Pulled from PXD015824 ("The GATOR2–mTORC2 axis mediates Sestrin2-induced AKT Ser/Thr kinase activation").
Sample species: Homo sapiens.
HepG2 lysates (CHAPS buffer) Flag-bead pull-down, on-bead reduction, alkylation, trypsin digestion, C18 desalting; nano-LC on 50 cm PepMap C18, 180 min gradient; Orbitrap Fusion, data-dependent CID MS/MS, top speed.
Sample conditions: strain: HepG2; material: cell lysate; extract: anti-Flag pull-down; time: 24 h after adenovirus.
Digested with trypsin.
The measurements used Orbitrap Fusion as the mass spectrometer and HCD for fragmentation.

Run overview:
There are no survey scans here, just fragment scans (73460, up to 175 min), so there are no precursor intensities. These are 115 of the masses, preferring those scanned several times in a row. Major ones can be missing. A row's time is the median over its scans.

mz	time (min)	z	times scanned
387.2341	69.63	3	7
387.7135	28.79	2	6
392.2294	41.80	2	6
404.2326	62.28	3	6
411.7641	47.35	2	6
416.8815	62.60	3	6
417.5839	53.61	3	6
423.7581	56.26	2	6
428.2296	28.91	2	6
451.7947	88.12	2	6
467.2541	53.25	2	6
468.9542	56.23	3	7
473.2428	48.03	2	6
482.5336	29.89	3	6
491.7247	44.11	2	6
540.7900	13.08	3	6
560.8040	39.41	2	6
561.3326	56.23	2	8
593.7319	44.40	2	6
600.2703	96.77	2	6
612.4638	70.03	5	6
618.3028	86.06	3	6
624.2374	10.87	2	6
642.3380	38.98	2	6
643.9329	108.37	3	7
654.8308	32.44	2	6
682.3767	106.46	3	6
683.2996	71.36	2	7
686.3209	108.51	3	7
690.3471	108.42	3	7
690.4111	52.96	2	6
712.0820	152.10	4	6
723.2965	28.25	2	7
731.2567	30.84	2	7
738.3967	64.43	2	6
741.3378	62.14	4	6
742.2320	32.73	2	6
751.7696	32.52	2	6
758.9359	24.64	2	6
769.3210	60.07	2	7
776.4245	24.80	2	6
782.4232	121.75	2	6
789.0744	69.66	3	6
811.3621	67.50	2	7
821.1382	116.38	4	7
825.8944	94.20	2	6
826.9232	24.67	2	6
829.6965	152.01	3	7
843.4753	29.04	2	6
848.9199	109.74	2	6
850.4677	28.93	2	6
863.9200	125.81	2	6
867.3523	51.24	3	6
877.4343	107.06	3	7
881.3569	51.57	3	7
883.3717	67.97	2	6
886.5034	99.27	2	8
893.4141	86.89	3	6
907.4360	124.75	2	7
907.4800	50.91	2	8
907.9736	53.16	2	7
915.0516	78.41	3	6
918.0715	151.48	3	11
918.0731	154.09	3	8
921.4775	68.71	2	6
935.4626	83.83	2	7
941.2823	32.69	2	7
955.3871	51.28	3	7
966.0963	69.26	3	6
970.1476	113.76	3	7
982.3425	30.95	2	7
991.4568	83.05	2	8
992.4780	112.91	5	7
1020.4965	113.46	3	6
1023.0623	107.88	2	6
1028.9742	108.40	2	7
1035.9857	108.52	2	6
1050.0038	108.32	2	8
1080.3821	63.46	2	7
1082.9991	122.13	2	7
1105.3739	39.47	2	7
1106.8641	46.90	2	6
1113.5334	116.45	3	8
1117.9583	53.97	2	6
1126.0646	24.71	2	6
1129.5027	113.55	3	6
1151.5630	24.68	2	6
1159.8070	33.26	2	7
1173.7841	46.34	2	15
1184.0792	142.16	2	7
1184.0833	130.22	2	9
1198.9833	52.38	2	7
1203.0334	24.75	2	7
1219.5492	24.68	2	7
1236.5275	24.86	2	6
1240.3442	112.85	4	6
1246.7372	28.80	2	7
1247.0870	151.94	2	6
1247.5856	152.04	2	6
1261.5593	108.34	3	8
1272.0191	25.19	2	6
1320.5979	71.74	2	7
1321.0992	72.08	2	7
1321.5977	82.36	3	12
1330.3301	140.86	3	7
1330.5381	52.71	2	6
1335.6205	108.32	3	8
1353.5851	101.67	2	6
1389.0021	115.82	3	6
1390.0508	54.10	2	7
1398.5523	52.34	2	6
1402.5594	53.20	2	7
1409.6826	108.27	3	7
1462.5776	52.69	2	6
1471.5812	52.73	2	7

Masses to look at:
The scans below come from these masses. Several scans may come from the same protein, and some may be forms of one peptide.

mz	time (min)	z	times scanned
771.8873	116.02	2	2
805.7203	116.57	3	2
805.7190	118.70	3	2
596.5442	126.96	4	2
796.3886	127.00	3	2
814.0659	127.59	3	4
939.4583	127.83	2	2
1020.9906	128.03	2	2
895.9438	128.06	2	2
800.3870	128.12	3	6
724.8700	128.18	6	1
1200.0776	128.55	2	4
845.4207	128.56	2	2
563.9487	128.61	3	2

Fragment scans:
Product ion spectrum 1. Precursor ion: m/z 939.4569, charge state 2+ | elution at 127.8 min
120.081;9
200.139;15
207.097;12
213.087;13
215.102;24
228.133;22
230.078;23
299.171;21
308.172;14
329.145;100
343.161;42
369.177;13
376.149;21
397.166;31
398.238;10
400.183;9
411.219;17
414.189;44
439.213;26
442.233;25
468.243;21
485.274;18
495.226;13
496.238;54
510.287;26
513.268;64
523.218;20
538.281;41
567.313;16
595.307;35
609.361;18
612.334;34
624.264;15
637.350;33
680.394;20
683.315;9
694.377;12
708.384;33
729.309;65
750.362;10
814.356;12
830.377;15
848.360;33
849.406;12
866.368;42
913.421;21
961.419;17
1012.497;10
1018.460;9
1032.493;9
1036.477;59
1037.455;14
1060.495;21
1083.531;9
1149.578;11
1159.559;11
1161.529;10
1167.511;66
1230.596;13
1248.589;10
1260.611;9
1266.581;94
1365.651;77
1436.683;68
Peak labels: 207.097 y2 +TS | 729.309 y6 | 866.368 y7 +H | 1036.477 y9 +GL | 1167.511 y10 +M | 1266.581 y11 +V | 1365.651 y12 +V | 1436.683 y13 +A | 215.102 b2 +VD | 329.145 b3 +N | 442.233 b4 +L | 513.268 b5 +A | 612.334 b6 +V | 848.360 y7-H2O | 1018.460 y9-H2O | 496.238 b5-NH3 | 595.307 b6-NH3 | 694.377 b7-NH3 | 485.274 a5 | 200.139 int. NL-CO | 213.087 int. PD | 228.133 int. NL | 230.078 int. DN | 299.171 int. NLA | 308.172 int. GLH | 343.161 int. DNL | 376.149 int. PDY | 398.238 int. NLAV | 439.213 int. MGLH | 523.218 int. PDYF | 624.264 int. PDYFT | 120.081 F immonium
Best candidate: VDNLAVVMGLHPDYFTS
Conf.: 99%
Source protein: Sestrin-2 (SESN2, P58004)

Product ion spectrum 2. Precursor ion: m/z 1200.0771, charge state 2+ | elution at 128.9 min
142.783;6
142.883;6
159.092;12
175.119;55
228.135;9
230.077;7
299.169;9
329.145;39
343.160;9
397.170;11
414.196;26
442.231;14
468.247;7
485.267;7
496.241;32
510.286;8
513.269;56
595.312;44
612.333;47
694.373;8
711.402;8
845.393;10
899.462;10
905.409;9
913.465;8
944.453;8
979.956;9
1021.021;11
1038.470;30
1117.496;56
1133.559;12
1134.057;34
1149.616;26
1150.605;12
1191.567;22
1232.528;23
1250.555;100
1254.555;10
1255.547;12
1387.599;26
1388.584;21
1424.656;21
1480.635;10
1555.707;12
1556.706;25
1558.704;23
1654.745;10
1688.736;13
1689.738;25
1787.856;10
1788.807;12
Compared with scan 1, this peptide measures about 521.24 Da heavier. Recurring here: that scan's b3, b4, b5 and b6. Moved by the same mass: scan 1's y6 to 1250.555 (y9 here), y7 to 1387.599 (y10 here), y10 to 1688.736 (y13 here), y11 to 1787.856 (y14 here).
Peak labels: 175.119 y1 +R | 1038.470 y7 | 1250.555 y9 +PD | 1387.599 y10 +H | 1688.736 y13 +MGL | 1787.856 y14 +V | 329.145 b3 +VDN | 442.231 b4 +L | 513.269 b5 +A | 612.333 b6 +V | 711.402 b7 +V | 899.462 b9 +MG | 1149.616 b11 +LH | 1232.528 y9-H2O | 496.241 b5-NH3 | 595.312 b6-NH3 | 694.373 b7-NH3 | 1191.567 precursor-NH3²⁺ | 228.135 int. NL | 230.077 int. DN | 299.169 int. NLA | 343.160 int. DNL | 414.196 int. DNLA | 159.092 W immonium | 1689.738 y13 M+1
Best candidate: VDNLAVVMGLHPDYFTSFW[+31.9898]R
Conf.: 80%
Source protein: Sestrin-2 (SESN2, P58004), if the peptide is right

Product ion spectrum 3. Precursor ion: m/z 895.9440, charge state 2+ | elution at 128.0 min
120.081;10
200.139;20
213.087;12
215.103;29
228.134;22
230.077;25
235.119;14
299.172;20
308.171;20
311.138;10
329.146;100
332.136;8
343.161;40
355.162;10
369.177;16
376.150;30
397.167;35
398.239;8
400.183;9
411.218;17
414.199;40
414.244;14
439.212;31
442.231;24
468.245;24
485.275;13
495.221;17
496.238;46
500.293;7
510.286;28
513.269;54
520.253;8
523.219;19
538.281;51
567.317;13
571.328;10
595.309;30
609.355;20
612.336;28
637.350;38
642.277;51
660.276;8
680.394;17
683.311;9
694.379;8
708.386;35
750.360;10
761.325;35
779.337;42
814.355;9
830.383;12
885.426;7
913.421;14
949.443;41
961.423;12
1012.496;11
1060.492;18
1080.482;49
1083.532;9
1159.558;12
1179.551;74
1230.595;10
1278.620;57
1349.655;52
Relative to scan 1, the neutral mass is about 87.03 Da lighter. Recurring here: that scan's b2, b3, b4, b5 and b6. Shifted by that mass: scan 1's y6 to 642.277 (y5 here), y7 to 779.337 (y6 here), y9 to 949.443 (y8 here), y10 to 1080.482 (y9 here), y11 to 1179.551 (y10 here).
Peak labels: 642.277 y5 | 779.337 y6 +H | 949.443 y8 +GL | 1080.482 y9 +M | 1179.551 y10 +V | 1278.620 y11 +V | 1349.655 y12 +A | 215.103 b2 +VD | 329.146 b3 +N | 442.231 b4 +L | 513.269 b5 +A | 612.336 b6 +V | 761.325 y6-H2O | 311.138 b3-H2O | 496.238 b5-NH3 | 595.309 b6-NH3 | 694.379 b7-NH3 | 485.275 a5 | 200.139 int. NL-CO | 213.087 int. PD | 228.134 int. NL | 230.077 int. DN | 235.119 int. HP | 299.172 int. NLA | 308.171 int. GLH | 343.161 int. DNL | 376.150 int. PDY | 398.239 int. NLAV | 414.199 int. DNLA | 439.212 int. MGLH | 523.219 int. PDYF | 120.081 F immonium
Best candidate: VDNLAVVMGLHPDYFT
Conf.: 99%
Source protein: Sestrin-2 (SESN2, P58004)

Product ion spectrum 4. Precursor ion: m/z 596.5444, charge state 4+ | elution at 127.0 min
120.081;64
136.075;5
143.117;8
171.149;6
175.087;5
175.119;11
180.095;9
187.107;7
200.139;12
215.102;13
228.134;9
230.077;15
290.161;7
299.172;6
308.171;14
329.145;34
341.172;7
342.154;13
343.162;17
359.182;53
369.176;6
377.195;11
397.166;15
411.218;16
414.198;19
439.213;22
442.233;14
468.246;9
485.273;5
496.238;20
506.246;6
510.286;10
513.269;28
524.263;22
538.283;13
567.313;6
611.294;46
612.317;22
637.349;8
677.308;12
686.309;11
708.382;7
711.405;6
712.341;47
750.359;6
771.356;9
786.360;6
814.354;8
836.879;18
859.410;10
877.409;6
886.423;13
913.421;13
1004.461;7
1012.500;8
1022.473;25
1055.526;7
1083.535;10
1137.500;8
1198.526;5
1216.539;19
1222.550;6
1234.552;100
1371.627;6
Against scan 1, the neutral mass is about 505.25 Da heavier. Recurring here: that scan's b2, b3, b4 and b5. Shifted by that mass: that scan's y2 to 712.341 (y5 here), y6 to 1234.552 (y9 here).
Peak labels: 175.119 y1 +R | 377.195 y2 +W[+15.9949] | 524.263 y3 +F | 611.294 y4 +S | 712.341 y5 +T | 859.410 y6 +F | 1022.473 y7 +Y | 1137.500 y8 +D | 1234.552 y9 +P | 686.309 y10²⁺ +H | 771.356 y12²⁺ +GL | 836.879 y13²⁺ +M | 886.423 y14²⁺ +V | 215.102 b2 +VD | 329.145 b3 +N | 442.233 b4 +L | 513.269 b5 +A | 711.405 b7 +VV | 359.182 y2-H2O | 1004.461 y7-H2O | 1216.539 y9-H2O | 677.308 y10-H2O²⁺ | 877.409 y14-H2O²⁺ | 496.238 b5-NH3 | 187.107 a2 | 485.273 a5 | 200.139 int. NL-CO | 228.134 int. NL | 230.077 int. DN | 299.172 int. NLA | 308.171 int. GLH | 343.162 int. DNL | 414.198 int. DNLA | 439.213 int. MGLH | 120.081 F immonium | 136.075 Y immonium
Best candidate: VDNLAVVMGLHPDYFTSFW[+15.9949]R
Conf.: 90%
Source protein: Sestrin-2 (SESN2, P58004)

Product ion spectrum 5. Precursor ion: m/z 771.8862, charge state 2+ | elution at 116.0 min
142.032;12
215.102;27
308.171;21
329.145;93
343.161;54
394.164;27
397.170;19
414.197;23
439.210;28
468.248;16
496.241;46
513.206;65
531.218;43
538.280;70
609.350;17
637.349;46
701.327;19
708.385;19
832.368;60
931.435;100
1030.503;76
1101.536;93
Relative to scan 3, the neutral mass is about 248.12 Da lighter. Recurring here: that scan's b2 and b3. Shifted by that mass: that scan's y5 to 394.164 (y3 here), y6 to 531.218 (y4 here), y8 to 701.327 (y6 here), y9 to 832.368 (y7 here), y10 to 931.435 (y8 here).
Peak labels: 394.164 y3 +PDY | 531.218 y4 +H | 701.327 y6 +GL | 832.368 y7 +M | 931.435 y8 +V | 1030.503 y9 +V | 1101.536 y10 +A | 215.102 b2 +VD | 329.145 b3 +N | 513.206 y4-H2O | 496.241 b5-NH3 | 308.171 int. GLH | 343.161 int. DNL | 414.197 int. DNLA | 439.210 int. MGLH
Best candidate: VDNLAVVMGLHPDY
Conf.: 99%
Source protein: Sestrin-2 (SESN2, P58004)

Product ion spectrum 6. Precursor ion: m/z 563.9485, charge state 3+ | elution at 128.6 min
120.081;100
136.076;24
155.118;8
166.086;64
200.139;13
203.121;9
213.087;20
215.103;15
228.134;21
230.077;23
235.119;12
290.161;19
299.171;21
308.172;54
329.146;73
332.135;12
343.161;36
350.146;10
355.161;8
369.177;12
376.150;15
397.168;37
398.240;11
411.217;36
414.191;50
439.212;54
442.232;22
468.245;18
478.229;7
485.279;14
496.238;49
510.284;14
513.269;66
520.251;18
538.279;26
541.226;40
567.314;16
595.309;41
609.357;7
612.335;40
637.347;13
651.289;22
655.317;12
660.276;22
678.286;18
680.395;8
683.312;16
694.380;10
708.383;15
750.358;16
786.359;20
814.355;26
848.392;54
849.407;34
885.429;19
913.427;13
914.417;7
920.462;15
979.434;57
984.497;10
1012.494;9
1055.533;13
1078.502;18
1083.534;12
Relative to scan 3, the neutral mass is about 101.05 Da lighter. The peaks in common include that scan's b2, b3, b4, b5 and b6. Moved by the same mass: scan 3's y5 to 541.226 (y4 here), y6 to 678.286 (y5 here), y8 to 848.392 (y7 here), y9 to 979.434 (y8 here), y10 to 1078.502 (y9 here).
Peak labels: 166.086 y1 +F | 541.226 y4 +PDY | 678.286 y5 +H | 848.392 y7 +GL | 979.434 y8 +M | 1078.502 y9 +V | 215.103 b2 +VD | 329.146 b3 +N | 442.232 b4 +L | 513.269 b5 +A | 612.335 b6 +V | 660.276 y5-H2O | 496.238 b5-NH3 | 595.309 b6-NH3 | 694.380 b7-NH3 | 200.139 int. NL-CO | 213.087 int. PD | 228.134 int. NL | 230.077 int. DN | 235.119 int. HP | 299.171 int. NLA | 308.172 int. GLH | 343.161 int. DNL | 350.146 int. HPD | 376.150 int. PDY | 398.240 int. NLAV | 439.212 int. MGLH | 120.081 F immonium | 136.076 Y immonium
Best candidate: VDNLAVVMGLHPDYF
Conf.: 99%
Source protein: Sestrin-2 (SESN2, P58004)

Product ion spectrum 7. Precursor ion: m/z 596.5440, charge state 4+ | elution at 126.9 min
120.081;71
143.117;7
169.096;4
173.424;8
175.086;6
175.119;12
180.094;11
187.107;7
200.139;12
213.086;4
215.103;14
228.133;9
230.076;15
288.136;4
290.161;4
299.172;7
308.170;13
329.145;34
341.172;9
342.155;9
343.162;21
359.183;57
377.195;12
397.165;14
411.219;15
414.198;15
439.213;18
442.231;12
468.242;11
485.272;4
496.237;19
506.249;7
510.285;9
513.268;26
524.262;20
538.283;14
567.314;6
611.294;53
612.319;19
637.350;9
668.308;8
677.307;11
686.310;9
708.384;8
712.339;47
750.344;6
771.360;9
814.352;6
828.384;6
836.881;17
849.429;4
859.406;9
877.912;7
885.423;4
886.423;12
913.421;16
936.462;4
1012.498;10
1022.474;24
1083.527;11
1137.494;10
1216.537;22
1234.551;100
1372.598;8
Same precursor as scan 4 and at about the same time. The peaks in common include that scan's y6, y7, y8, y9, y10²⁺, y12²⁺, y13²⁺ and y14²⁺.
Peak labels: 175.119 y1 +R | 377.195 y2 +W[+15.9949] | 524.262 y3 +F | 611.294 y4 +S | 712.339 y5 +T | 859.406 y6 +F | 1022.474 y7 +Y | 1137.494 y8 +D | 1234.551 y9 +P | 686.310 y10²⁺ +H | 771.360 y12²⁺ +GL | 836.881 y13²⁺ +M | 886.423 y14²⁺ +V | 215.103 b2 +VD | 329.145 b3 +N | 442.231 b4 +L | 513.268 b5 +A | 359.183 y2-H2O | 506.249 y3-H2O | 1216.537 y9-H2O | 677.307 y10-H2O²⁺ | 877.912 y14-NH3²⁺ | 496.237 b5-NH3 | 187.107 a2 | 485.272 a5 | 200.139 int. NL-CO | 213.086 int. PD | 228.133 int. NL | 230.076 int. DN | 288.136 int. VMG | 299.172 int. NLA | 308.170 int. GLH | 343.162 int. DNL | 414.198 int. DNLA | 439.213 int. MGLH | 120.081 F immonium
Best candidate: VDNLAVVMGLHPDYFTSFW[+15.9949]R
Conf.: 90%
Source protein: Sestrin-2 (SESN2, P58004)

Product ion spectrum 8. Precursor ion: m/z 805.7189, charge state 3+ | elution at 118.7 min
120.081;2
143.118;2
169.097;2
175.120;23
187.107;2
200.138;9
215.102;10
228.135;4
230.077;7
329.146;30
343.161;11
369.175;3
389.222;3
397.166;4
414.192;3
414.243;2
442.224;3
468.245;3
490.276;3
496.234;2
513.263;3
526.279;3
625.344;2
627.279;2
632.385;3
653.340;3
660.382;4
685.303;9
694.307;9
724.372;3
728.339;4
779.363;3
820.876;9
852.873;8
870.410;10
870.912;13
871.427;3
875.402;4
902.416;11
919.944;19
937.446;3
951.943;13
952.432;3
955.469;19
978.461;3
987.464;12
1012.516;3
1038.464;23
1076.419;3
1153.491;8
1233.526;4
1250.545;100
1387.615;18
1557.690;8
Relative to scan 4, this peptide measures about 31.99 Da heavier. Recurring here: that scan's b2, b3, b4, b5 and y1. Shifted by that mass, divided by the ion's charge: scan 4's y13²⁺ to 852.873, y14²⁺ to 902.416.
Peak labels: 175.120 y1 +R | 627.279 y4 +SFW[+31.9898] | 728.339 y5 +T | 875.402 y6 +F | 1038.464 y7 +Y | 1153.491 y8 +D | 1250.545 y9 +P | 1387.615 y10 +H | 694.307 y10²⁺ | 1557.690 y12 +GL | 779.363 y12²⁺ | 852.873 y13²⁺ +M[+15.9949] | 902.416 y14²⁺ +V | 951.943 y15²⁺ +V | 987.464 y16²⁺ +A | 215.102 b2 +VD | 329.146 b3 +N | 442.224 b4 +L | 513.263 b5 +A | 1233.526 y9-NH3 | 685.303 y10-H2O²⁺ | 820.876 y13-CH4SO²⁺ | 870.410 y14-CH4SO²⁺ | 919.944 y15-CH4SO²⁺ | 955.469 y16-CH4SO²⁺ | 978.461 y16-H2O²⁺ | 496.234 b5-NH3 | 187.107 a2 | 200.138 int. NL-CO | 228.135 int. NL | 230.077 int. DN | 343.161 int. DNL | 120.081 F immonium | 870.912 y14-CH4SO²⁺ M+1
Best candidate: VDNLAVVM[+15.9949]GLHPDYFTSFW[+31.9898]R
Conf.: 85%
Source protein: Sestrin-2 (SESN2, P58004)

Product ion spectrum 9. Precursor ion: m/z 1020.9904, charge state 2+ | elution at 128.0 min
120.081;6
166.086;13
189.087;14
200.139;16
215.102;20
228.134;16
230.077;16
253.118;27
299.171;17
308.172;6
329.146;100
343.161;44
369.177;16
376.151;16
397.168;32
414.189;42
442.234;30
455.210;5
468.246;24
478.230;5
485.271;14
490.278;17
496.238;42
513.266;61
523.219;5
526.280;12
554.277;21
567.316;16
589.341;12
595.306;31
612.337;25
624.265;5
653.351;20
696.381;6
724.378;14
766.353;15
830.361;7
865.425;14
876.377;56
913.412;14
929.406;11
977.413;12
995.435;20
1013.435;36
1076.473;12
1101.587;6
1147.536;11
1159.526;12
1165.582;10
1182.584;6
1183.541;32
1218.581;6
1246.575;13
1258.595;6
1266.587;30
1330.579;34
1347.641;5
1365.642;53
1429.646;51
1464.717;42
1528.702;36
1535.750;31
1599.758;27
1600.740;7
Relative to scan 7, this peptide measures about 342.18 Da lighter. Shared peaks include scan 7's b2, b3 and b5.
Peak labels: 166.086 y1 +F | 253.118 y2 +S | 876.377 y7 | 1013.435 y8 +H | 1183.541 y10 +GL | 1330.579 y11 +M[+15.9949] | 1429.646 y12 +V | 1528.702 y13 +V | 1599.758 y14 +A | 215.102 b2 +VD | 329.146 b3 +N | 513.266 b5 +LA | 612.337 b6 +V | 1365.642 y12-CH4SO | 1464.717 y13-CH4SO | 1535.750 y14-CH4SO | 496.238 b5-NH3 | 595.306 b6-NH3 | 485.271 a5 | 189.087 int. TS | 200.139 int. NL-CO | 228.134 int. NL | 230.077 int. DN | 299.171 int. NLA | 308.172 int. GLH | 343.161 int. DNL | 376.151 int. PDY | 455.210 int. M[+15.9949]GLH | 523.219 int. PDYF | 624.265 int. PDYFT | 120.081 F immonium
Best candidate: VDNLAVVM[+15.9949]GLHPDYFTSF
Conf.: 99%
Source protein: Sestrin-2 (SESN2, P58004)

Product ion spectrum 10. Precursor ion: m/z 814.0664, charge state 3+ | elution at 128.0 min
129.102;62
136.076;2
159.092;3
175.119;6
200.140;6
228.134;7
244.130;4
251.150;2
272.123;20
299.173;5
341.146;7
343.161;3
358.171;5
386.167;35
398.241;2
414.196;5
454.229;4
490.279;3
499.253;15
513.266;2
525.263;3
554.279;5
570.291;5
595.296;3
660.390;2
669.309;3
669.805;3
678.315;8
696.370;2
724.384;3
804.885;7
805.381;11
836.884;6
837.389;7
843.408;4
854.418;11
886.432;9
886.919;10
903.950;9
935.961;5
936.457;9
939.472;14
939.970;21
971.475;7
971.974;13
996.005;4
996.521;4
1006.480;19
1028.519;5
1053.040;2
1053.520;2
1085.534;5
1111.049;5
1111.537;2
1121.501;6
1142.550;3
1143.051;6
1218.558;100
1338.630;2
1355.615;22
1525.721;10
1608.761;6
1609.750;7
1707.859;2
Against scan 4, this peptide measures about 57.03 Da heavier. The peaks in common include that scan's y1, y13²⁺ and y14²⁺. Moved by the same mass: that scan's b2 to 272.123, b3 to 386.167, b4 to 499.253, b5 to 570.291.
Peak labels: 175.119 y1 +R | 595.296 y4 +SFW | 843.408 y6 +FT | 1006.480 y7 +Y | 1121.501 y8 +D | 1218.558 y9 +P | 1355.615 y10 +H | 678.315 y10²⁺ | 1525.721 y12 +GL | 836.884 y13²⁺ +M[+15.9949] | 886.432 y14²⁺ +V | 935.961 y15²⁺ +V | 971.475 y16²⁺ +A | 1142.550 y19²⁺ +DNL | 272.123 b2 +[+57.0215]-VD | 386.167 b3 +N | 499.253 b4 +L | 570.291 b5 +A | 669.309 y10-H2O²⁺ | 669.805 y10-NH3²⁺ | 1608.761 y13-CH4SO | 804.885 y13-CH4SO²⁺ | 854.418 y14-CH4SO²⁺ | 903.950 y15-CH4SO²⁺ | 939.472 y16-CH4SO²⁺ | 129.102 a1 | 244.130 a2 | 358.171 a3 | 200.140 int. NL-CO | 228.134 int. NL | 251.150 int. LH | 299.173 int. NLA | 343.161 int. DNL | 398.241 int. NLAV | 414.196 int. DNLA | 136.076 Y immonium | 159.092 W immonium | 805.381 y13-CH4SO²⁺ M+1 | 837.389 y13²⁺ M+1 | 936.457 y15²⁺ M+1 | 939.970 y16-CH4SO²⁺ M+1 | 971.974 y16²⁺ M+1 | 1143.051 y19²⁺ M+1
Best candidate: [+57.0215]-VDNLAVVM[+15.9949]GLHPDYFTSFWR
Conf.: 85%
Source protein: Sestrin-2 (SESN2, P58004)

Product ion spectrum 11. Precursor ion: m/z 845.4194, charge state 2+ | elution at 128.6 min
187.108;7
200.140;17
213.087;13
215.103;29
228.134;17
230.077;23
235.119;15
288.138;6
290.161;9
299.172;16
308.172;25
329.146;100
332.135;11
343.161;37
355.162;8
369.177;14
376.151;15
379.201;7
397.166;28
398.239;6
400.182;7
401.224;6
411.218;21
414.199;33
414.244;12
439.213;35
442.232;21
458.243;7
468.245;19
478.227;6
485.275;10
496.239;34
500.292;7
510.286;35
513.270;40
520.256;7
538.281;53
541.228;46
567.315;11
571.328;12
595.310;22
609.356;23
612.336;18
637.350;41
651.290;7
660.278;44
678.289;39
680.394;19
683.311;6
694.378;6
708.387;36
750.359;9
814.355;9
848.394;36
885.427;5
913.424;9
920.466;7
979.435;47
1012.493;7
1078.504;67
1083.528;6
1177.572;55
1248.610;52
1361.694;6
The same neutral mass as scan 6, at another charge and at about the same time. The peaks in common include that scan's b4, b5, b6, y4, y5, y7, y8 and y9.
Peak labels: 541.228 y4 | 678.289 y5 +H | 848.394 y7 +GL | 979.435 y8 +M | 1078.504 y9 +V | 1177.572 y10 +V | 1248.610 y11 +A | 215.103 b2 +VD | 329.146 b3 +N | 442.232 b4 +L | 513.270 b5 +A | 612.336 b6 +V | 1361.694 b13 | 660.278 y5-H2O | 496.239 b5-NH3 | 595.310 b6-NH3 | 694.378 b7-NH3 | 187.108 a2 | 485.275 a5 | 200.140 int. NL-CO | 213.087 int. PD | 228.134 int. NL | 230.077 int. DN | 235.119 int. HP | 288.138 int. VMG | 299.172 int. NLA | 308.172 int. GLH | 343.161 int. DNL | 376.151 int. PDY | 398.239 int. NLAV | 401.224 int. AVVM | 414.199 int. DNLA | 439.213 int. MGLH
Best candidate: VDNLAVVMGLHPDYF
Conf.: 99%
Source protein: Sestrin-2 (SESN2, P58004)

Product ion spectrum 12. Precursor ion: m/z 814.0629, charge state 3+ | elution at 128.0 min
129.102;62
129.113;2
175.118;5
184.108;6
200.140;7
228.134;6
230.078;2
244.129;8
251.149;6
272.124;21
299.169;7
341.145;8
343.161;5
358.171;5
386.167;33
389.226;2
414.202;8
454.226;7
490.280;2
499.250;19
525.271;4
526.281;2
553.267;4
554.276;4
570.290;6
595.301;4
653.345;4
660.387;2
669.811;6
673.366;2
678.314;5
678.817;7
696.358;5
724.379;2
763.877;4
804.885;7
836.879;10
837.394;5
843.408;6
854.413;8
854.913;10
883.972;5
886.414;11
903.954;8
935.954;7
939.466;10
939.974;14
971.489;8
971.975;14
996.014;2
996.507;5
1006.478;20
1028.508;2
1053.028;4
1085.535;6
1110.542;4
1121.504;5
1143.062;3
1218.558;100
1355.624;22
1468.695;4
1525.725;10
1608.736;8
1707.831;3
Same precursor as scan 10 and at about the same time. The peaks in common include scan 10's y9, y10, y10²⁺, y12, y13²⁺, y14²⁺, y15²⁺ and y16²⁺.
Peak labels: 175.118 y1 +R | 595.301 y4 +SFW | 696.358 y5 +T | 843.408 y6 +F | 1006.478 y7 +Y | 1121.504 y8 +D | 1218.558 y9 +P | 1355.624 y10 +H | 678.314 y10²⁺ | 1468.695 y11 +L | 1525.725 y12 +G | 836.879 y13²⁺ +M[+15.9949] | 886.414 y14²⁺ +V | 935.954 y15²⁺ +V | 971.489 y16²⁺ +A | 272.124 b2 +[+57.0215]-VD | 386.167 b3 +N | 499.250 b4 +L | 570.290 b5 +A | 669.811 y10-NH3²⁺ | 804.885 y13-CH4SO²⁺ | 1707.831 y14-CH4SO | 854.413 y14-CH4SO²⁺ | 903.954 y15-CH4SO²⁺ | 939.466 y16-CH4SO²⁺ | 553.267 b5-NH3 | 129.102 a1 | 244.129 a2 | 358.171 a3 | 200.140 int. NL-CO | 228.134 int. NL | 230.078 int. DN | 251.149 int. LH | 299.169 int. NLA | 343.161 int. DNL | 129.113 R immonium | 678.817 y10²⁺ M+1 | 854.913 y14-CH4SO²⁺ M+1 | 939.974 y16-CH4SO²⁺ M+1
Best candidate: [+57.0215]-VDNLAVVM[+15.9949]GLHPDYFTSFWR
Conf.: 65%
Other candidates: VD[+57.0215]NLAVVM[+15.9949]GLHPDYFTSFWR 5%
Source protein: Sestrin-2 (SESN2, P58004), if the peptide is right

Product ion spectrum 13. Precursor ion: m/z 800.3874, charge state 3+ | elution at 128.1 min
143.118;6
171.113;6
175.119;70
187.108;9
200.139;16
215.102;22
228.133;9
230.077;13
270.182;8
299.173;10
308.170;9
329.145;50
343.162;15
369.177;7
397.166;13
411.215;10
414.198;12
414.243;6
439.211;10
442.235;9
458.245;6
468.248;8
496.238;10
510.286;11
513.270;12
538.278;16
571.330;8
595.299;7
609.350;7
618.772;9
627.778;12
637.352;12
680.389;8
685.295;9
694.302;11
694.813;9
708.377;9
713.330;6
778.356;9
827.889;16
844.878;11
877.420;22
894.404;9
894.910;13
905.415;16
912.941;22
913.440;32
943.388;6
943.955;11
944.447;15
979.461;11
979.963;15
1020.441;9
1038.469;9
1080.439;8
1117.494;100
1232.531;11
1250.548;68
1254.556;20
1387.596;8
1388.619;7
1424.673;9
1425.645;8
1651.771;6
Peak labels: 175.119 y1 +R | 1038.469 y7 | 1250.548 y9 +PD | 1387.596 y10 +H | 694.302 y10²⁺ | 844.878 y13²⁺ +MGL | 894.404 y14²⁺ +V | 943.955 y15²⁺ +V | 979.461 y16²⁺ +A | 215.102 b2 +VD | 329.145 b3 +N | 442.235 b4 +L | 513.270 b5 +A | 1020.441 y7-H2O | 1232.531 y9-H2O | 685.295 y10-H2O²⁺ | 496.238 b5-NH3 | 595.299 b6-NH3 | 827.889 b15-NH3²⁺ | 187.108 a2 | 270.182 int. AVV | 299.173 int. NLA | 308.170 int. GLH | 343.162 int. DNL | 414.198 int. DNLA | 439.211 int. MGLH | 894.910 y14²⁺ M+1 | 979.963 y16²⁺ M+1
Best candidate: VDNLAVVMGLHPDYFTSFW[+31.9898]R
Conf.: 40%
Source protein: Sestrin-2 (SESN2, P58004), if the peptide is right

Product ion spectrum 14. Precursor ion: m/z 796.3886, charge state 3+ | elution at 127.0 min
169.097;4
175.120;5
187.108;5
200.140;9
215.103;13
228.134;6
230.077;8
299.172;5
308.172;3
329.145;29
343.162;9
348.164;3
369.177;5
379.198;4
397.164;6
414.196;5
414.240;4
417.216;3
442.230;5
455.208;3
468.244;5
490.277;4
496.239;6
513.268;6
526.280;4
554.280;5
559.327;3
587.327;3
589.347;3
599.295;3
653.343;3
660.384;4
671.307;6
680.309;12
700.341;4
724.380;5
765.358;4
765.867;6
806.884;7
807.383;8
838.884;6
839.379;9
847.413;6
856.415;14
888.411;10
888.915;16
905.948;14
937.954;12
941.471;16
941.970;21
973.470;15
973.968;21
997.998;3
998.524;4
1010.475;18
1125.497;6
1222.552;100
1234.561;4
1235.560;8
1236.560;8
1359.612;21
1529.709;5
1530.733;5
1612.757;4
Relative to scan 4, the neutral mass is about 4.00 Da heavier. Shared peaks include scan 4's b2, b3, b4, b5 and y1. Moved by the same mass, divided by the ion's charge: that scan's y13²⁺ to 838.884, y14²⁺ to 888.411.
Peak labels: 175.120 y1 +R | 599.295 y4 +SFW[+3.9949] | 700.341 y5 +T | 847.413 y6 +F | 1010.475 y7 +Y | 1125.497 y8 +D | 1222.552 y9 +P | 1359.612 y10 +H | 680.309 y10²⁺ | 1529.709 y12 +GL | 765.358 y12²⁺ | 838.884 y13²⁺ +M[+15.9949] | 888.411 y14²⁺ +V | 937.954 y15²⁺ +V | 973.470 y16²⁺ +A | 215.103 b2 +VD | 329.145 b3 +N | 442.230 b4 +L | 513.268 b5 +A | 348.164 y2-NH3 | 671.307 y10-H2O²⁺ | 1612.757 y13-CH4SO | 806.884 y13-CH4SO²⁺ | 856.415 y14-CH4SO²⁺ | 905.948 y15-CH4SO²⁺ | 941.471 y16-CH4SO²⁺ | 496.239 b5-NH3 | 187.108 a2 | 200.140 int. NL-CO | 228.134 int. NL | 230.077 int. DN | 299.172 int. NLA | 308.172 int. GLH | 343.162 int. DNL | 414.196 int. DNLA | 417.216 int. AVVM[+15.9949] | 455.208 int. M[+15.9949]GLH | 807.383 y13-CH4SO²⁺ M+1 | 839.379 y13²⁺ M+1 | 888.915 y14²⁺ M+1 | 941.970 y16-CH4SO²⁺ M+1 | 973.968 y16²⁺ M+1
Best candidate: VDNLAVVM[+15.9949]GLHPDYFTSFW[+3.9949]R
Conf.: 90%
Source protein: Sestrin-2 (SESN2, P58004)

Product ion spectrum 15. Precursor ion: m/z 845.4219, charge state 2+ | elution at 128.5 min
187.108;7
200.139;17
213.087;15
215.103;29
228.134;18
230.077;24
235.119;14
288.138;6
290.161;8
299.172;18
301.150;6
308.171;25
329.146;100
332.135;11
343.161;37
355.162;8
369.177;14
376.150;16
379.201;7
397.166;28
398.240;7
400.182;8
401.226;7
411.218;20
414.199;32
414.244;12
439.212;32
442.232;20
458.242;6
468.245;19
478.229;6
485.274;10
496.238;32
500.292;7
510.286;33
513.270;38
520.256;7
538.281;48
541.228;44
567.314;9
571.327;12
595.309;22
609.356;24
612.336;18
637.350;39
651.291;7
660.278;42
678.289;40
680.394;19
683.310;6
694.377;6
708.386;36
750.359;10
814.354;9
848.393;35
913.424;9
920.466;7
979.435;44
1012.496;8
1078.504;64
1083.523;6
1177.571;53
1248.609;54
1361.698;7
The same precursor as scan 11 and at about the same time. Shared peaks include that scan's b13, y4, y5, y7, y8, y9, y10 and y11.
Peak labels: 541.228 y4 | 678.289 y5 +H | 848.393 y7 +GL | 979.435 y8 +M | 1078.504 y9 +V | 1177.571 y10 +V | 1248.609 y11 +A | 215.103 b2 +VD | 329.146 b3 +N | 442.232 b4 +L | 513.270 b5 +A | 612.336 b6 +V | 1361.698 b13 | 660.278 y5-H2O | 496.238 b5-NH3 | 595.309 b6-NH3 | 694.377 b7-NH3 | 187.108 a2 | 301.150 a3 | 485.274 a5 | 200.139 int. NL-CO | 213.087 int. PD | 228.134 int. NL | 230.077 int. DN | 235.119 int. HP | 288.138 int. VMG | 299.172 int. NLA | 308.171 int. GLH | 343.161 int. DNL | 376.150 int. PDY | 398.240 int. NLAV | 414.199 int. DNLA | 439.212 int. MGLH
Best candidate: VDNLAVVMGLHPDYF
Conf.: 99%
Source protein: Sestrin-2 (SESN2, P58004)

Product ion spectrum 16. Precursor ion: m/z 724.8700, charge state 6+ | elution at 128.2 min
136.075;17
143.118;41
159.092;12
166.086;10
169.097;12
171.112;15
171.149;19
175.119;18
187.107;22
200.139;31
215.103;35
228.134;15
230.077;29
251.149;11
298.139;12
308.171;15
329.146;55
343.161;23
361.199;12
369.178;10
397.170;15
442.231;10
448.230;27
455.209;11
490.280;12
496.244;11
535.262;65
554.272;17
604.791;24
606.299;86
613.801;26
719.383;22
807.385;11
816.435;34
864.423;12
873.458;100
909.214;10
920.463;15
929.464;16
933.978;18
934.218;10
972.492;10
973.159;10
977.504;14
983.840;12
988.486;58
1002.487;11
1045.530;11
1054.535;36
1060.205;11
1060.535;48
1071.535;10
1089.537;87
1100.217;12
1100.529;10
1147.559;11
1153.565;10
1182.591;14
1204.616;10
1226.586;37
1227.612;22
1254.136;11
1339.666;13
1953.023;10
Peak labels: 175.119 y1 +R | 361.199 y2 +W | 448.230 y3 +S | 535.262 y4 +S | 606.299 y5 +A | 719.383 y6 +L | 816.435 y7 +P | 873.458 y8 +G | 988.486 y9 +D | 1089.537 y10 +T | 1226.586 y11 +H | 613.801 y11²⁺ | 1339.666 y12 +L | 1060.205 y26³⁺ | 215.103 b2 +VD | 329.146 b3 +N | 442.231 b4 +L | 604.791 y11-H2O²⁺ | 496.244 b5-NH3 | 187.107 a2 | 143.118 int. AV-CO | 171.112 int. AV | 200.139 int. NL-CO | 228.134 int. NL | 230.077 int. DN | 251.149 int. LH | 308.171 int. GLH | 343.161 int. DNL | 455.209 int. M[+15.9949]GLH | 136.075 Y immonium | 159.092 W immonium | 1060.535 y26³⁺ M+1
Best candidate: VDNLAVVM[+15.9949]GLHPDYFTSFWRLHYLLLHTDGPLASSWR as its M+1 isotope
Conf.: 35%
Source protein: Sestrin-2 (SESN2, P58004), if the peptide is right

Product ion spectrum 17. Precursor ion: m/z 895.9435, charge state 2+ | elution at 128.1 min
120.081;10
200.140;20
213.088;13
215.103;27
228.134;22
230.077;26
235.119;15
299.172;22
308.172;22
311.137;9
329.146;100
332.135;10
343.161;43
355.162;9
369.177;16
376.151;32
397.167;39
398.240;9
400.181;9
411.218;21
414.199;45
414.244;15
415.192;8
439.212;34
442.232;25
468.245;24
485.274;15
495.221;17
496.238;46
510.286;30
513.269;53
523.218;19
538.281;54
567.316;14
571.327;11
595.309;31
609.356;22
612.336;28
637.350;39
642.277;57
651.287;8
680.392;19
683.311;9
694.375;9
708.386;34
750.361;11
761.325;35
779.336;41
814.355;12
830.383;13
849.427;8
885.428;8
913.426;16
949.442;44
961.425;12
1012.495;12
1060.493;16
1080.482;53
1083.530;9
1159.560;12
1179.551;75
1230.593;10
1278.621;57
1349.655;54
Same precursor as scan 3 and at about the same time. Shared peaks include scan 3's b6, y5, y6, y8, y9, y10, y11 and y12.
Peak labels: 642.277 y5 | 779.336 y6 +H | 949.442 y8 +GL | 1080.482 y9 +M | 1179.551 y10 +V | 1278.621 y11 +V | 1349.655 y12 +A | 215.103 b2 +VD | 329.146 b3 +N | 442.232 b4 +L | 513.269 b5 +A | 612.336 b6 +V | 761.325 y6-H2O | 311.137 b3-H2O | 496.238 b5-NH3 | 595.309 b6-NH3 | 694.375 b7-NH3 | 485.274 a5 | 200.140 int. NL-CO | 213.088 int. PD | 228.134 int. NL | 230.077 int. DN | 235.119 int. HP | 299.172 int. NLA | 308.172 int. GLH | 343.161 int. DNL | 376.151 int. PDY | 398.240 int. NLAV | 414.199 int. DNLA | 439.212 int. MGLH | 523.218 int. PDYF | 120.081 F immonium
Best candidate: VDNLAVVMGLHPDYFT
Conf.: 99%
Source protein: Sestrin-2 (SESN2, P58004)

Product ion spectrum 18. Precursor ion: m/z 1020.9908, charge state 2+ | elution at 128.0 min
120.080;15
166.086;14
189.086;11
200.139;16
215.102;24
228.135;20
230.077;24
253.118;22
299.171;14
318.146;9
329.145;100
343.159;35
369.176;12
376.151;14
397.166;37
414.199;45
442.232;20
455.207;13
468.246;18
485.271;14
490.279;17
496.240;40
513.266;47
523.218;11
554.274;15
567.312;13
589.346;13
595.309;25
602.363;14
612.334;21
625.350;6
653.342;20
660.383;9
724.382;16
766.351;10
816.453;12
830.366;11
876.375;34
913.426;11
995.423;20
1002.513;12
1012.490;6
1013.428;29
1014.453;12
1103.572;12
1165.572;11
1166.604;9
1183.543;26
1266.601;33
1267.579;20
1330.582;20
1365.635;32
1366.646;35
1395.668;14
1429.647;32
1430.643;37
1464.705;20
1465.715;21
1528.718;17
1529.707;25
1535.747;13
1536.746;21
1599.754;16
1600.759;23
The same precursor as scan 9 and at about the same time. The peaks in common include scan 9's y2, y7, y8, y10, y11, y12, y13 and y14.
Peak labels: 166.086 y1 +F | 253.118 y2 +S | 876.375 y7 | 1013.428 y8 +H | 1183.543 y10 +GL | 1330.582 y11 +M[+15.9949] | 1429.647 y12 +V | 1528.718 y13 +V | 1599.754 y14 +A | 215.102 b2 +VD | 329.145 b3 +N | 442.232 b4 +L | 513.266 b5 +A | 612.334 b6 +V | 995.423 y8-H2O | 1535.747 y14-CH4SO | 496.240 b5-NH3 | 595.309 b6-NH3 | 485.271 a5 | 299.171 int. NLA | 318.146 int. M[+15.9949]GL | 343.159 int. DNL | 376.151 int. PDY | 414.199 int. DNLA | 455.207 int. M[+15.9949]GLH | 523.218 int. PDYF | 120.080 F immonium | 1430.643 y12 M+1 | 1536.746 y14-CH4SO M+1 | 1600.759 y14 M+1
Best candidate: VDNLAVVM[+15.9949]GLHPDYFTSF
Conf.: 99%
Source protein: Sestrin-2 (SESN2, P58004)

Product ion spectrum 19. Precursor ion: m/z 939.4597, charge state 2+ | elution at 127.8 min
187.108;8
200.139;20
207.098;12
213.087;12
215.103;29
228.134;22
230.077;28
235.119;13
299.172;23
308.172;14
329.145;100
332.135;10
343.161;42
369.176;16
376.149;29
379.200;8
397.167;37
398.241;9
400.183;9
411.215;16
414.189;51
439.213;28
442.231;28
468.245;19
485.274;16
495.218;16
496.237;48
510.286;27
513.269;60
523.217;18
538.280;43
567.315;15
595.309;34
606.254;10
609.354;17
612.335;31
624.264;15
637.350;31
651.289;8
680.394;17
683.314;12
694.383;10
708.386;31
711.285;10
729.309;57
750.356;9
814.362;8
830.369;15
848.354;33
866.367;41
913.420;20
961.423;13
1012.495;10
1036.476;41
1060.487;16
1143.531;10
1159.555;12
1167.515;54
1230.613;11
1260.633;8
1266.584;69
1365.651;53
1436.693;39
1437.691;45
The same precursor as scan 1 and at about the same time. The peaks in common include scan 1's y2, y6, y7, y9, y10, y11, y12 and y13.
Peak labels: 207.098 y2 +TS | 729.309 y6 | 866.367 y7 +H | 1036.476 y9 +GL | 1167.515 y10 +M | 1266.584 y11 +V | 1365.651 y12 +V | 1436.693 y13 +A | 215.103 b2 +VD | 329.145 b3 +N | 442.231 b4 +L | 513.269 b5 +A | 612.335 b6 +V | 848.354 y7-H2O | 496.237 b5-NH3 | 595.309 b6-NH3 | 694.383 b7-NH3 | 187.108 a2 | 485.274 a5 | 200.139 int. NL-CO | 213.087 int. PD | 228.134 int. NL | 230.077 int. DN | 235.119 int. HP | 299.172 int. NLA | 308.172 int. GLH | 343.161 int. DNL | 376.149 int. PDY | 398.241 int. NLAV | 439.213 int. MGLH | 523.217 int. PDYF | 624.264 int. PDYFT | 1437.691 y13 M+1
Best candidate: VDNLAVVMGLHPDYFTS
Conf.: 99%
Source protein: Sestrin-2 (SESN2, P58004)

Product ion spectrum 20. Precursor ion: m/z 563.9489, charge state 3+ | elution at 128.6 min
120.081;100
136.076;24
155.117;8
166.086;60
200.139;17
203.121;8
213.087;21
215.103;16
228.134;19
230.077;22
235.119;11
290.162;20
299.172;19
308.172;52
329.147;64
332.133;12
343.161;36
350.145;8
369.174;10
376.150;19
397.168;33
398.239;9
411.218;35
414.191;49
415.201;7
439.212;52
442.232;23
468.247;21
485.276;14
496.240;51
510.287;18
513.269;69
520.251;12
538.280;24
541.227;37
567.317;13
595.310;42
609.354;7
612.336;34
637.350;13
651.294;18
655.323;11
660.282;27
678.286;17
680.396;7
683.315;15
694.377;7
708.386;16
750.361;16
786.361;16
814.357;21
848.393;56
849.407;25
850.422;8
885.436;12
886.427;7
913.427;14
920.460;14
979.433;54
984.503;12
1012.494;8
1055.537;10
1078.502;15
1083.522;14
The same neutral mass as scan 11, in a different charge state and at about the same time. The peaks in common include that scan's b4, b5, b6, y4, y5, y7, y8 and y9.
Peak labels: 166.086 y1 +F | 541.227 y4 +PDY | 678.286 y5 +H | 848.393 y7 +GL | 979.433 y8 +M | 1078.502 y9 +V | 215.103 b2 +VD | 329.147 b3 +N | 442.232 b4 +L | 513.269 b5 +A | 612.336 b6 +V | 660.282 y5-H2O | 496.240 b5-NH3 | 595.310 b6-NH3 | 694.377 b7-NH3 | 200.139 int. NL-CO | 213.087 int. PD | 228.134 int. NL | 230.077 int. DN | 235.119 int. HP | 299.172 int. NLA | 308.172 int. GLH | 343.161 int. DNL | 350.145 int. HPD | 376.150 int. PDY | 398.239 int. NLAV | 439.212 int. MGLH | 120.081 F immonium | 136.076 Y immonium
Best candidate: VDNLAVVMGLHPDYF
Conf.: 99%
Source protein: Sestrin-2 (SESN2, P58004)

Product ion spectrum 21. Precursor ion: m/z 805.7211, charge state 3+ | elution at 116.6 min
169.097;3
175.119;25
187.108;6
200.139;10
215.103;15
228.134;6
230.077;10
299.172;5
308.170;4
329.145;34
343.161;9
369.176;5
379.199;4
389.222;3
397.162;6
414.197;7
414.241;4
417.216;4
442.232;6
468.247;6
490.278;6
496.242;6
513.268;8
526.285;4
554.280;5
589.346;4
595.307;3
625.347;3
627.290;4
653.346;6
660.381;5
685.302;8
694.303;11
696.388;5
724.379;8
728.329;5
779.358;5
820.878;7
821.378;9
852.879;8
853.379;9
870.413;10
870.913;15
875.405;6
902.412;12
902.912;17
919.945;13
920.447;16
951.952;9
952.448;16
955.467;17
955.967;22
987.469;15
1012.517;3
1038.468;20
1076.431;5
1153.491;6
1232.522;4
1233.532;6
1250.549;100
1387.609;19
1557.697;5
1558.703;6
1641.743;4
Same precursor as scan 8, but 2 min earlier. Recurring here: that scan's y9, y10, y10²⁺, y12²⁺, y13²⁺, y14²⁺, y15²⁺ and y16²⁺.
Peak labels: 175.119 y1 +R | 627.290 y4 +SFW[+31.9898] | 728.329 y5 +T | 875.405 y6 +F | 1038.468 y7 +Y | 1153.491 y8 +D | 1250.549 y9 +P | 1387.609 y10 +H | 694.303 y10²⁺ | 779.358 y12²⁺ +GL | 852.879 y13²⁺ +M[+15.9949] | 902.412 y14²⁺ +V | 951.952 y15²⁺ +V | 987.469 y16²⁺ +A | 215.103 b2 +VD | 329.145 b3 +N | 442.232 b4 +L | 513.268 b5 +A | 1233.532 y9-NH3 | 685.302 y10-H2O²⁺ | 820.878 y13-CH4SO²⁺ | 870.413 y14-CH4SO²⁺ | 919.945 y15-CH4SO²⁺ | 955.467 y16-CH4SO²⁺ | 496.242 b5-NH3 | 595.307 b6-NH3 | 187.108 a2 | 200.139 int. NL-CO | 228.134 int. NL | 230.077 int. DN | 299.172 int. NLA | 308.170 int. GLH | 343.161 int. DNL | 414.197 int. DNLA | 417.216 int. AVVM[+15.9949] | 821.378 y13-CH4SO²⁺ M+1 | 853.379 y13²⁺ M+1 | 870.913 y14-CH4SO²⁺ M+1 | 902.912 y14²⁺ M+1 | 920.447 y15-CH4SO²⁺ M+1 | 952.448 y15²⁺ M+1 | 955.967 y16-CH4SO²⁺ M+1
Best candidate: VDNLAVVM[+15.9949]GLHPDYFTSFW[+31.9898]R
Conf.: 85%
Source protein: Sestrin-2 (SESN2, P58004)

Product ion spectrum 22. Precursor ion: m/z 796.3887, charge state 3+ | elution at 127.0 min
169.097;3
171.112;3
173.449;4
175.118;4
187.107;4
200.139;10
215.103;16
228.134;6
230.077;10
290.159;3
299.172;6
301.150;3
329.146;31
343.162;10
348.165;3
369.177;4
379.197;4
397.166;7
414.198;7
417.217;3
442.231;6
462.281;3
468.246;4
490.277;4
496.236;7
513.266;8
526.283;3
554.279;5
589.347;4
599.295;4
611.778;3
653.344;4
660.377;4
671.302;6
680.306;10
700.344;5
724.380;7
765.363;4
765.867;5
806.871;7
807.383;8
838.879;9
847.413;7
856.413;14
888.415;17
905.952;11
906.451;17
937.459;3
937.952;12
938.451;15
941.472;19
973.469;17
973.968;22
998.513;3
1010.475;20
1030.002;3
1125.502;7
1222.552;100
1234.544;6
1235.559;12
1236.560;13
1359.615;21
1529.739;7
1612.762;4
Same precursor as scan 14 and at about the same time. Recurring here: that scan's y9, y10, y10²⁺, y12²⁺, y13²⁺, y14²⁺, y15²⁺ and y16²⁺.
Peak labels: 175.118 y1 +R | 599.295 y4 +SFW[+3.9949] | 700.344 y5 +T | 847.413 y6 +F | 1010.475 y7 +Y | 1125.502 y8 +D | 1222.552 y9 +P | 611.778 y9²⁺ | 1359.615 y10 +H | 680.306 y10²⁺ | 765.363 y12²⁺ +GL | 838.879 y13²⁺ +M[+15.9949] | 888.415 y14²⁺ +V | 937.952 y15²⁺ +V | 973.469 y16²⁺ +A | 1030.002 y17²⁺ +L | 215.103 b2 +VD | 329.146 b3 +N | 442.231 b4 +L | 513.266 b5 +A | 938.451 b17²⁺ | 348.165 y2-NH3 | 671.302 y10-H2O²⁺ | 1612.762 y13-CH4SO | 856.413 y14-CH4SO²⁺ | 905.952 y15-CH4SO²⁺ | 941.472 y16-CH4SO²⁺ | 496.236 b5-NH3 | 187.107 a2 | 301.150 a3 | 171.112 int. AV | 200.139 int. NL-CO | 228.134 int. NL | 230.077 int. DN | 299.172 int. NLA | 343.162 int. DNL | 414.198 int. DNLA | 417.217 int. AVVM[+15.9949] | 765.867 y12²⁺ M+1 | 906.451 y15-CH4SO²⁺ M+1 | 973.968 y16²⁺ M+1
Best candidate: VDNLAVVM[+15.9949]GLHPDYFTSFW[+3.9949]R
Conf.: 90%
Source protein: Sestrin-2 (SESN2, P58004)

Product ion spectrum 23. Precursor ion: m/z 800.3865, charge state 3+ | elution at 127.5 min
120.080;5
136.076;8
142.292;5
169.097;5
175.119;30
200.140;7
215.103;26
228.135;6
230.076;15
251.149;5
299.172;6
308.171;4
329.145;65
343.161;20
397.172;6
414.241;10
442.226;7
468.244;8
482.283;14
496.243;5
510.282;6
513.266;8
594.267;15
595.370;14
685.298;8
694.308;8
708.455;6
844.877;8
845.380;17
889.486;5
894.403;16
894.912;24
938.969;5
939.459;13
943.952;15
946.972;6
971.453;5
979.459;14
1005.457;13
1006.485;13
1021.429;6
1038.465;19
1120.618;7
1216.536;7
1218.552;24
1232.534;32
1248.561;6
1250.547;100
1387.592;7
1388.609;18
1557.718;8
Against scan 8, the neutral mass is about 16.00 Da lighter. Recurring here: scan 8's b4, b5, y1, y7, y9, y10, y10²⁺ and y12. Moved by the same mass, divided by the ion's charge: scan 8's y13²⁺ to 844.877, y14²⁺ to 894.403, y15²⁺ to 943.952, y16²⁺ to 979.459.
Peak labels: 175.119 y1 +R | 1038.465 y7 | 1250.547 y9 +PD | 1387.592 y10 +H | 694.308 y10²⁺ | 1557.718 y12 +GL | 844.877 y13²⁺ +M | 894.403 y14²⁺ +V | 943.952 y15²⁺ +V | 979.459 y16²⁺ +A | 215.103 b2 +VD | 329.145 b3 +N | 442.226 b4 +L | 513.266 b5 +A | 1021.429 y7-NH3 | 1232.534 y9-H2O | 685.298 y10-H2O²⁺ | 496.243 b5-NH3 | 200.140 int. NL-CO | 228.135 int. NL | 230.076 int. DN | 251.149 int. LH | 299.172 int. NLA | 308.171 int. GLH | 343.161 int. DNL | 120.080 F immonium | 136.076 Y immonium | 894.912 y14²⁺ M+1
Best candidate: VDNLAVVMGLHPDYFTSFW[+31.9898]R
Conf.: 80%
Source protein: Sestrin-2 (SESN2, P58004), if the peptide is right

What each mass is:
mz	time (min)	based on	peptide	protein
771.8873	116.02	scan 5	VDNLAVVMGLHPDY	SESN2
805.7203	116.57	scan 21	VDNLAVVM[+15.9949]GLHPDYFTSFW[+31.9898]R	SESN2
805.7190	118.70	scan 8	VDNLAVVM[+15.9949]GLHPDYFTSFW[+31.9898]R	SESN2
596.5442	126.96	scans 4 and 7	VDNLAVVMGLHPDYFTSFW[+15.9949]R	SESN2
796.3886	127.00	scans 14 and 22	VDNLAVVM[+15.9949]GLHPDYFTSFW[+3.9949]R	SESN2
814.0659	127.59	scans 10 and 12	[+57.0215]-VDNLAVVM[+15.9949]GLHPDYFTSFWR	SESN2
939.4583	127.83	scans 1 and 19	VDNLAVVMGLHPDYFTS	SESN2
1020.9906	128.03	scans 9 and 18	VDNLAVVM[+15.9949]GLHPDYFTSF	SESN2
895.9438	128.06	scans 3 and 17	VDNLAVVMGLHPDYFT	SESN2
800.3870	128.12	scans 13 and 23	VDNLAVVMGLHPDYFTSFW[+31.9898]R (uncertain)	SESN2, if the peptide is right
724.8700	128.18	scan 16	VDNLAVVM[+15.9949]GLHPDYFTSFWRLHYLLLHTDGPLASSWR as its M+1 isotope (only a guess)	SESN2, if the peptide is right
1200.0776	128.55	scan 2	VDNLAVVMGLHPDYFTSFW[+31.9898]R (uncertain)	SESN2, if the peptide is right
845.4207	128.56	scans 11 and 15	VDNLAVVMGLHPDYF	SESN2
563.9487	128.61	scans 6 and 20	VDNLAVVMGLHPDYF	SESN2

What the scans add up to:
- Scans 1, 3, 4, 5, 6, 7, 8, 9, 10, 11, 14, 15, 17, 18, 19, 20, 21 and 22: 6 peptides of Sestrin-2 (SESN2, P58004). These scans cover residues 76-95 of its 480 residues. Scans 2, 12, 13, 16 and 23 may belong here too.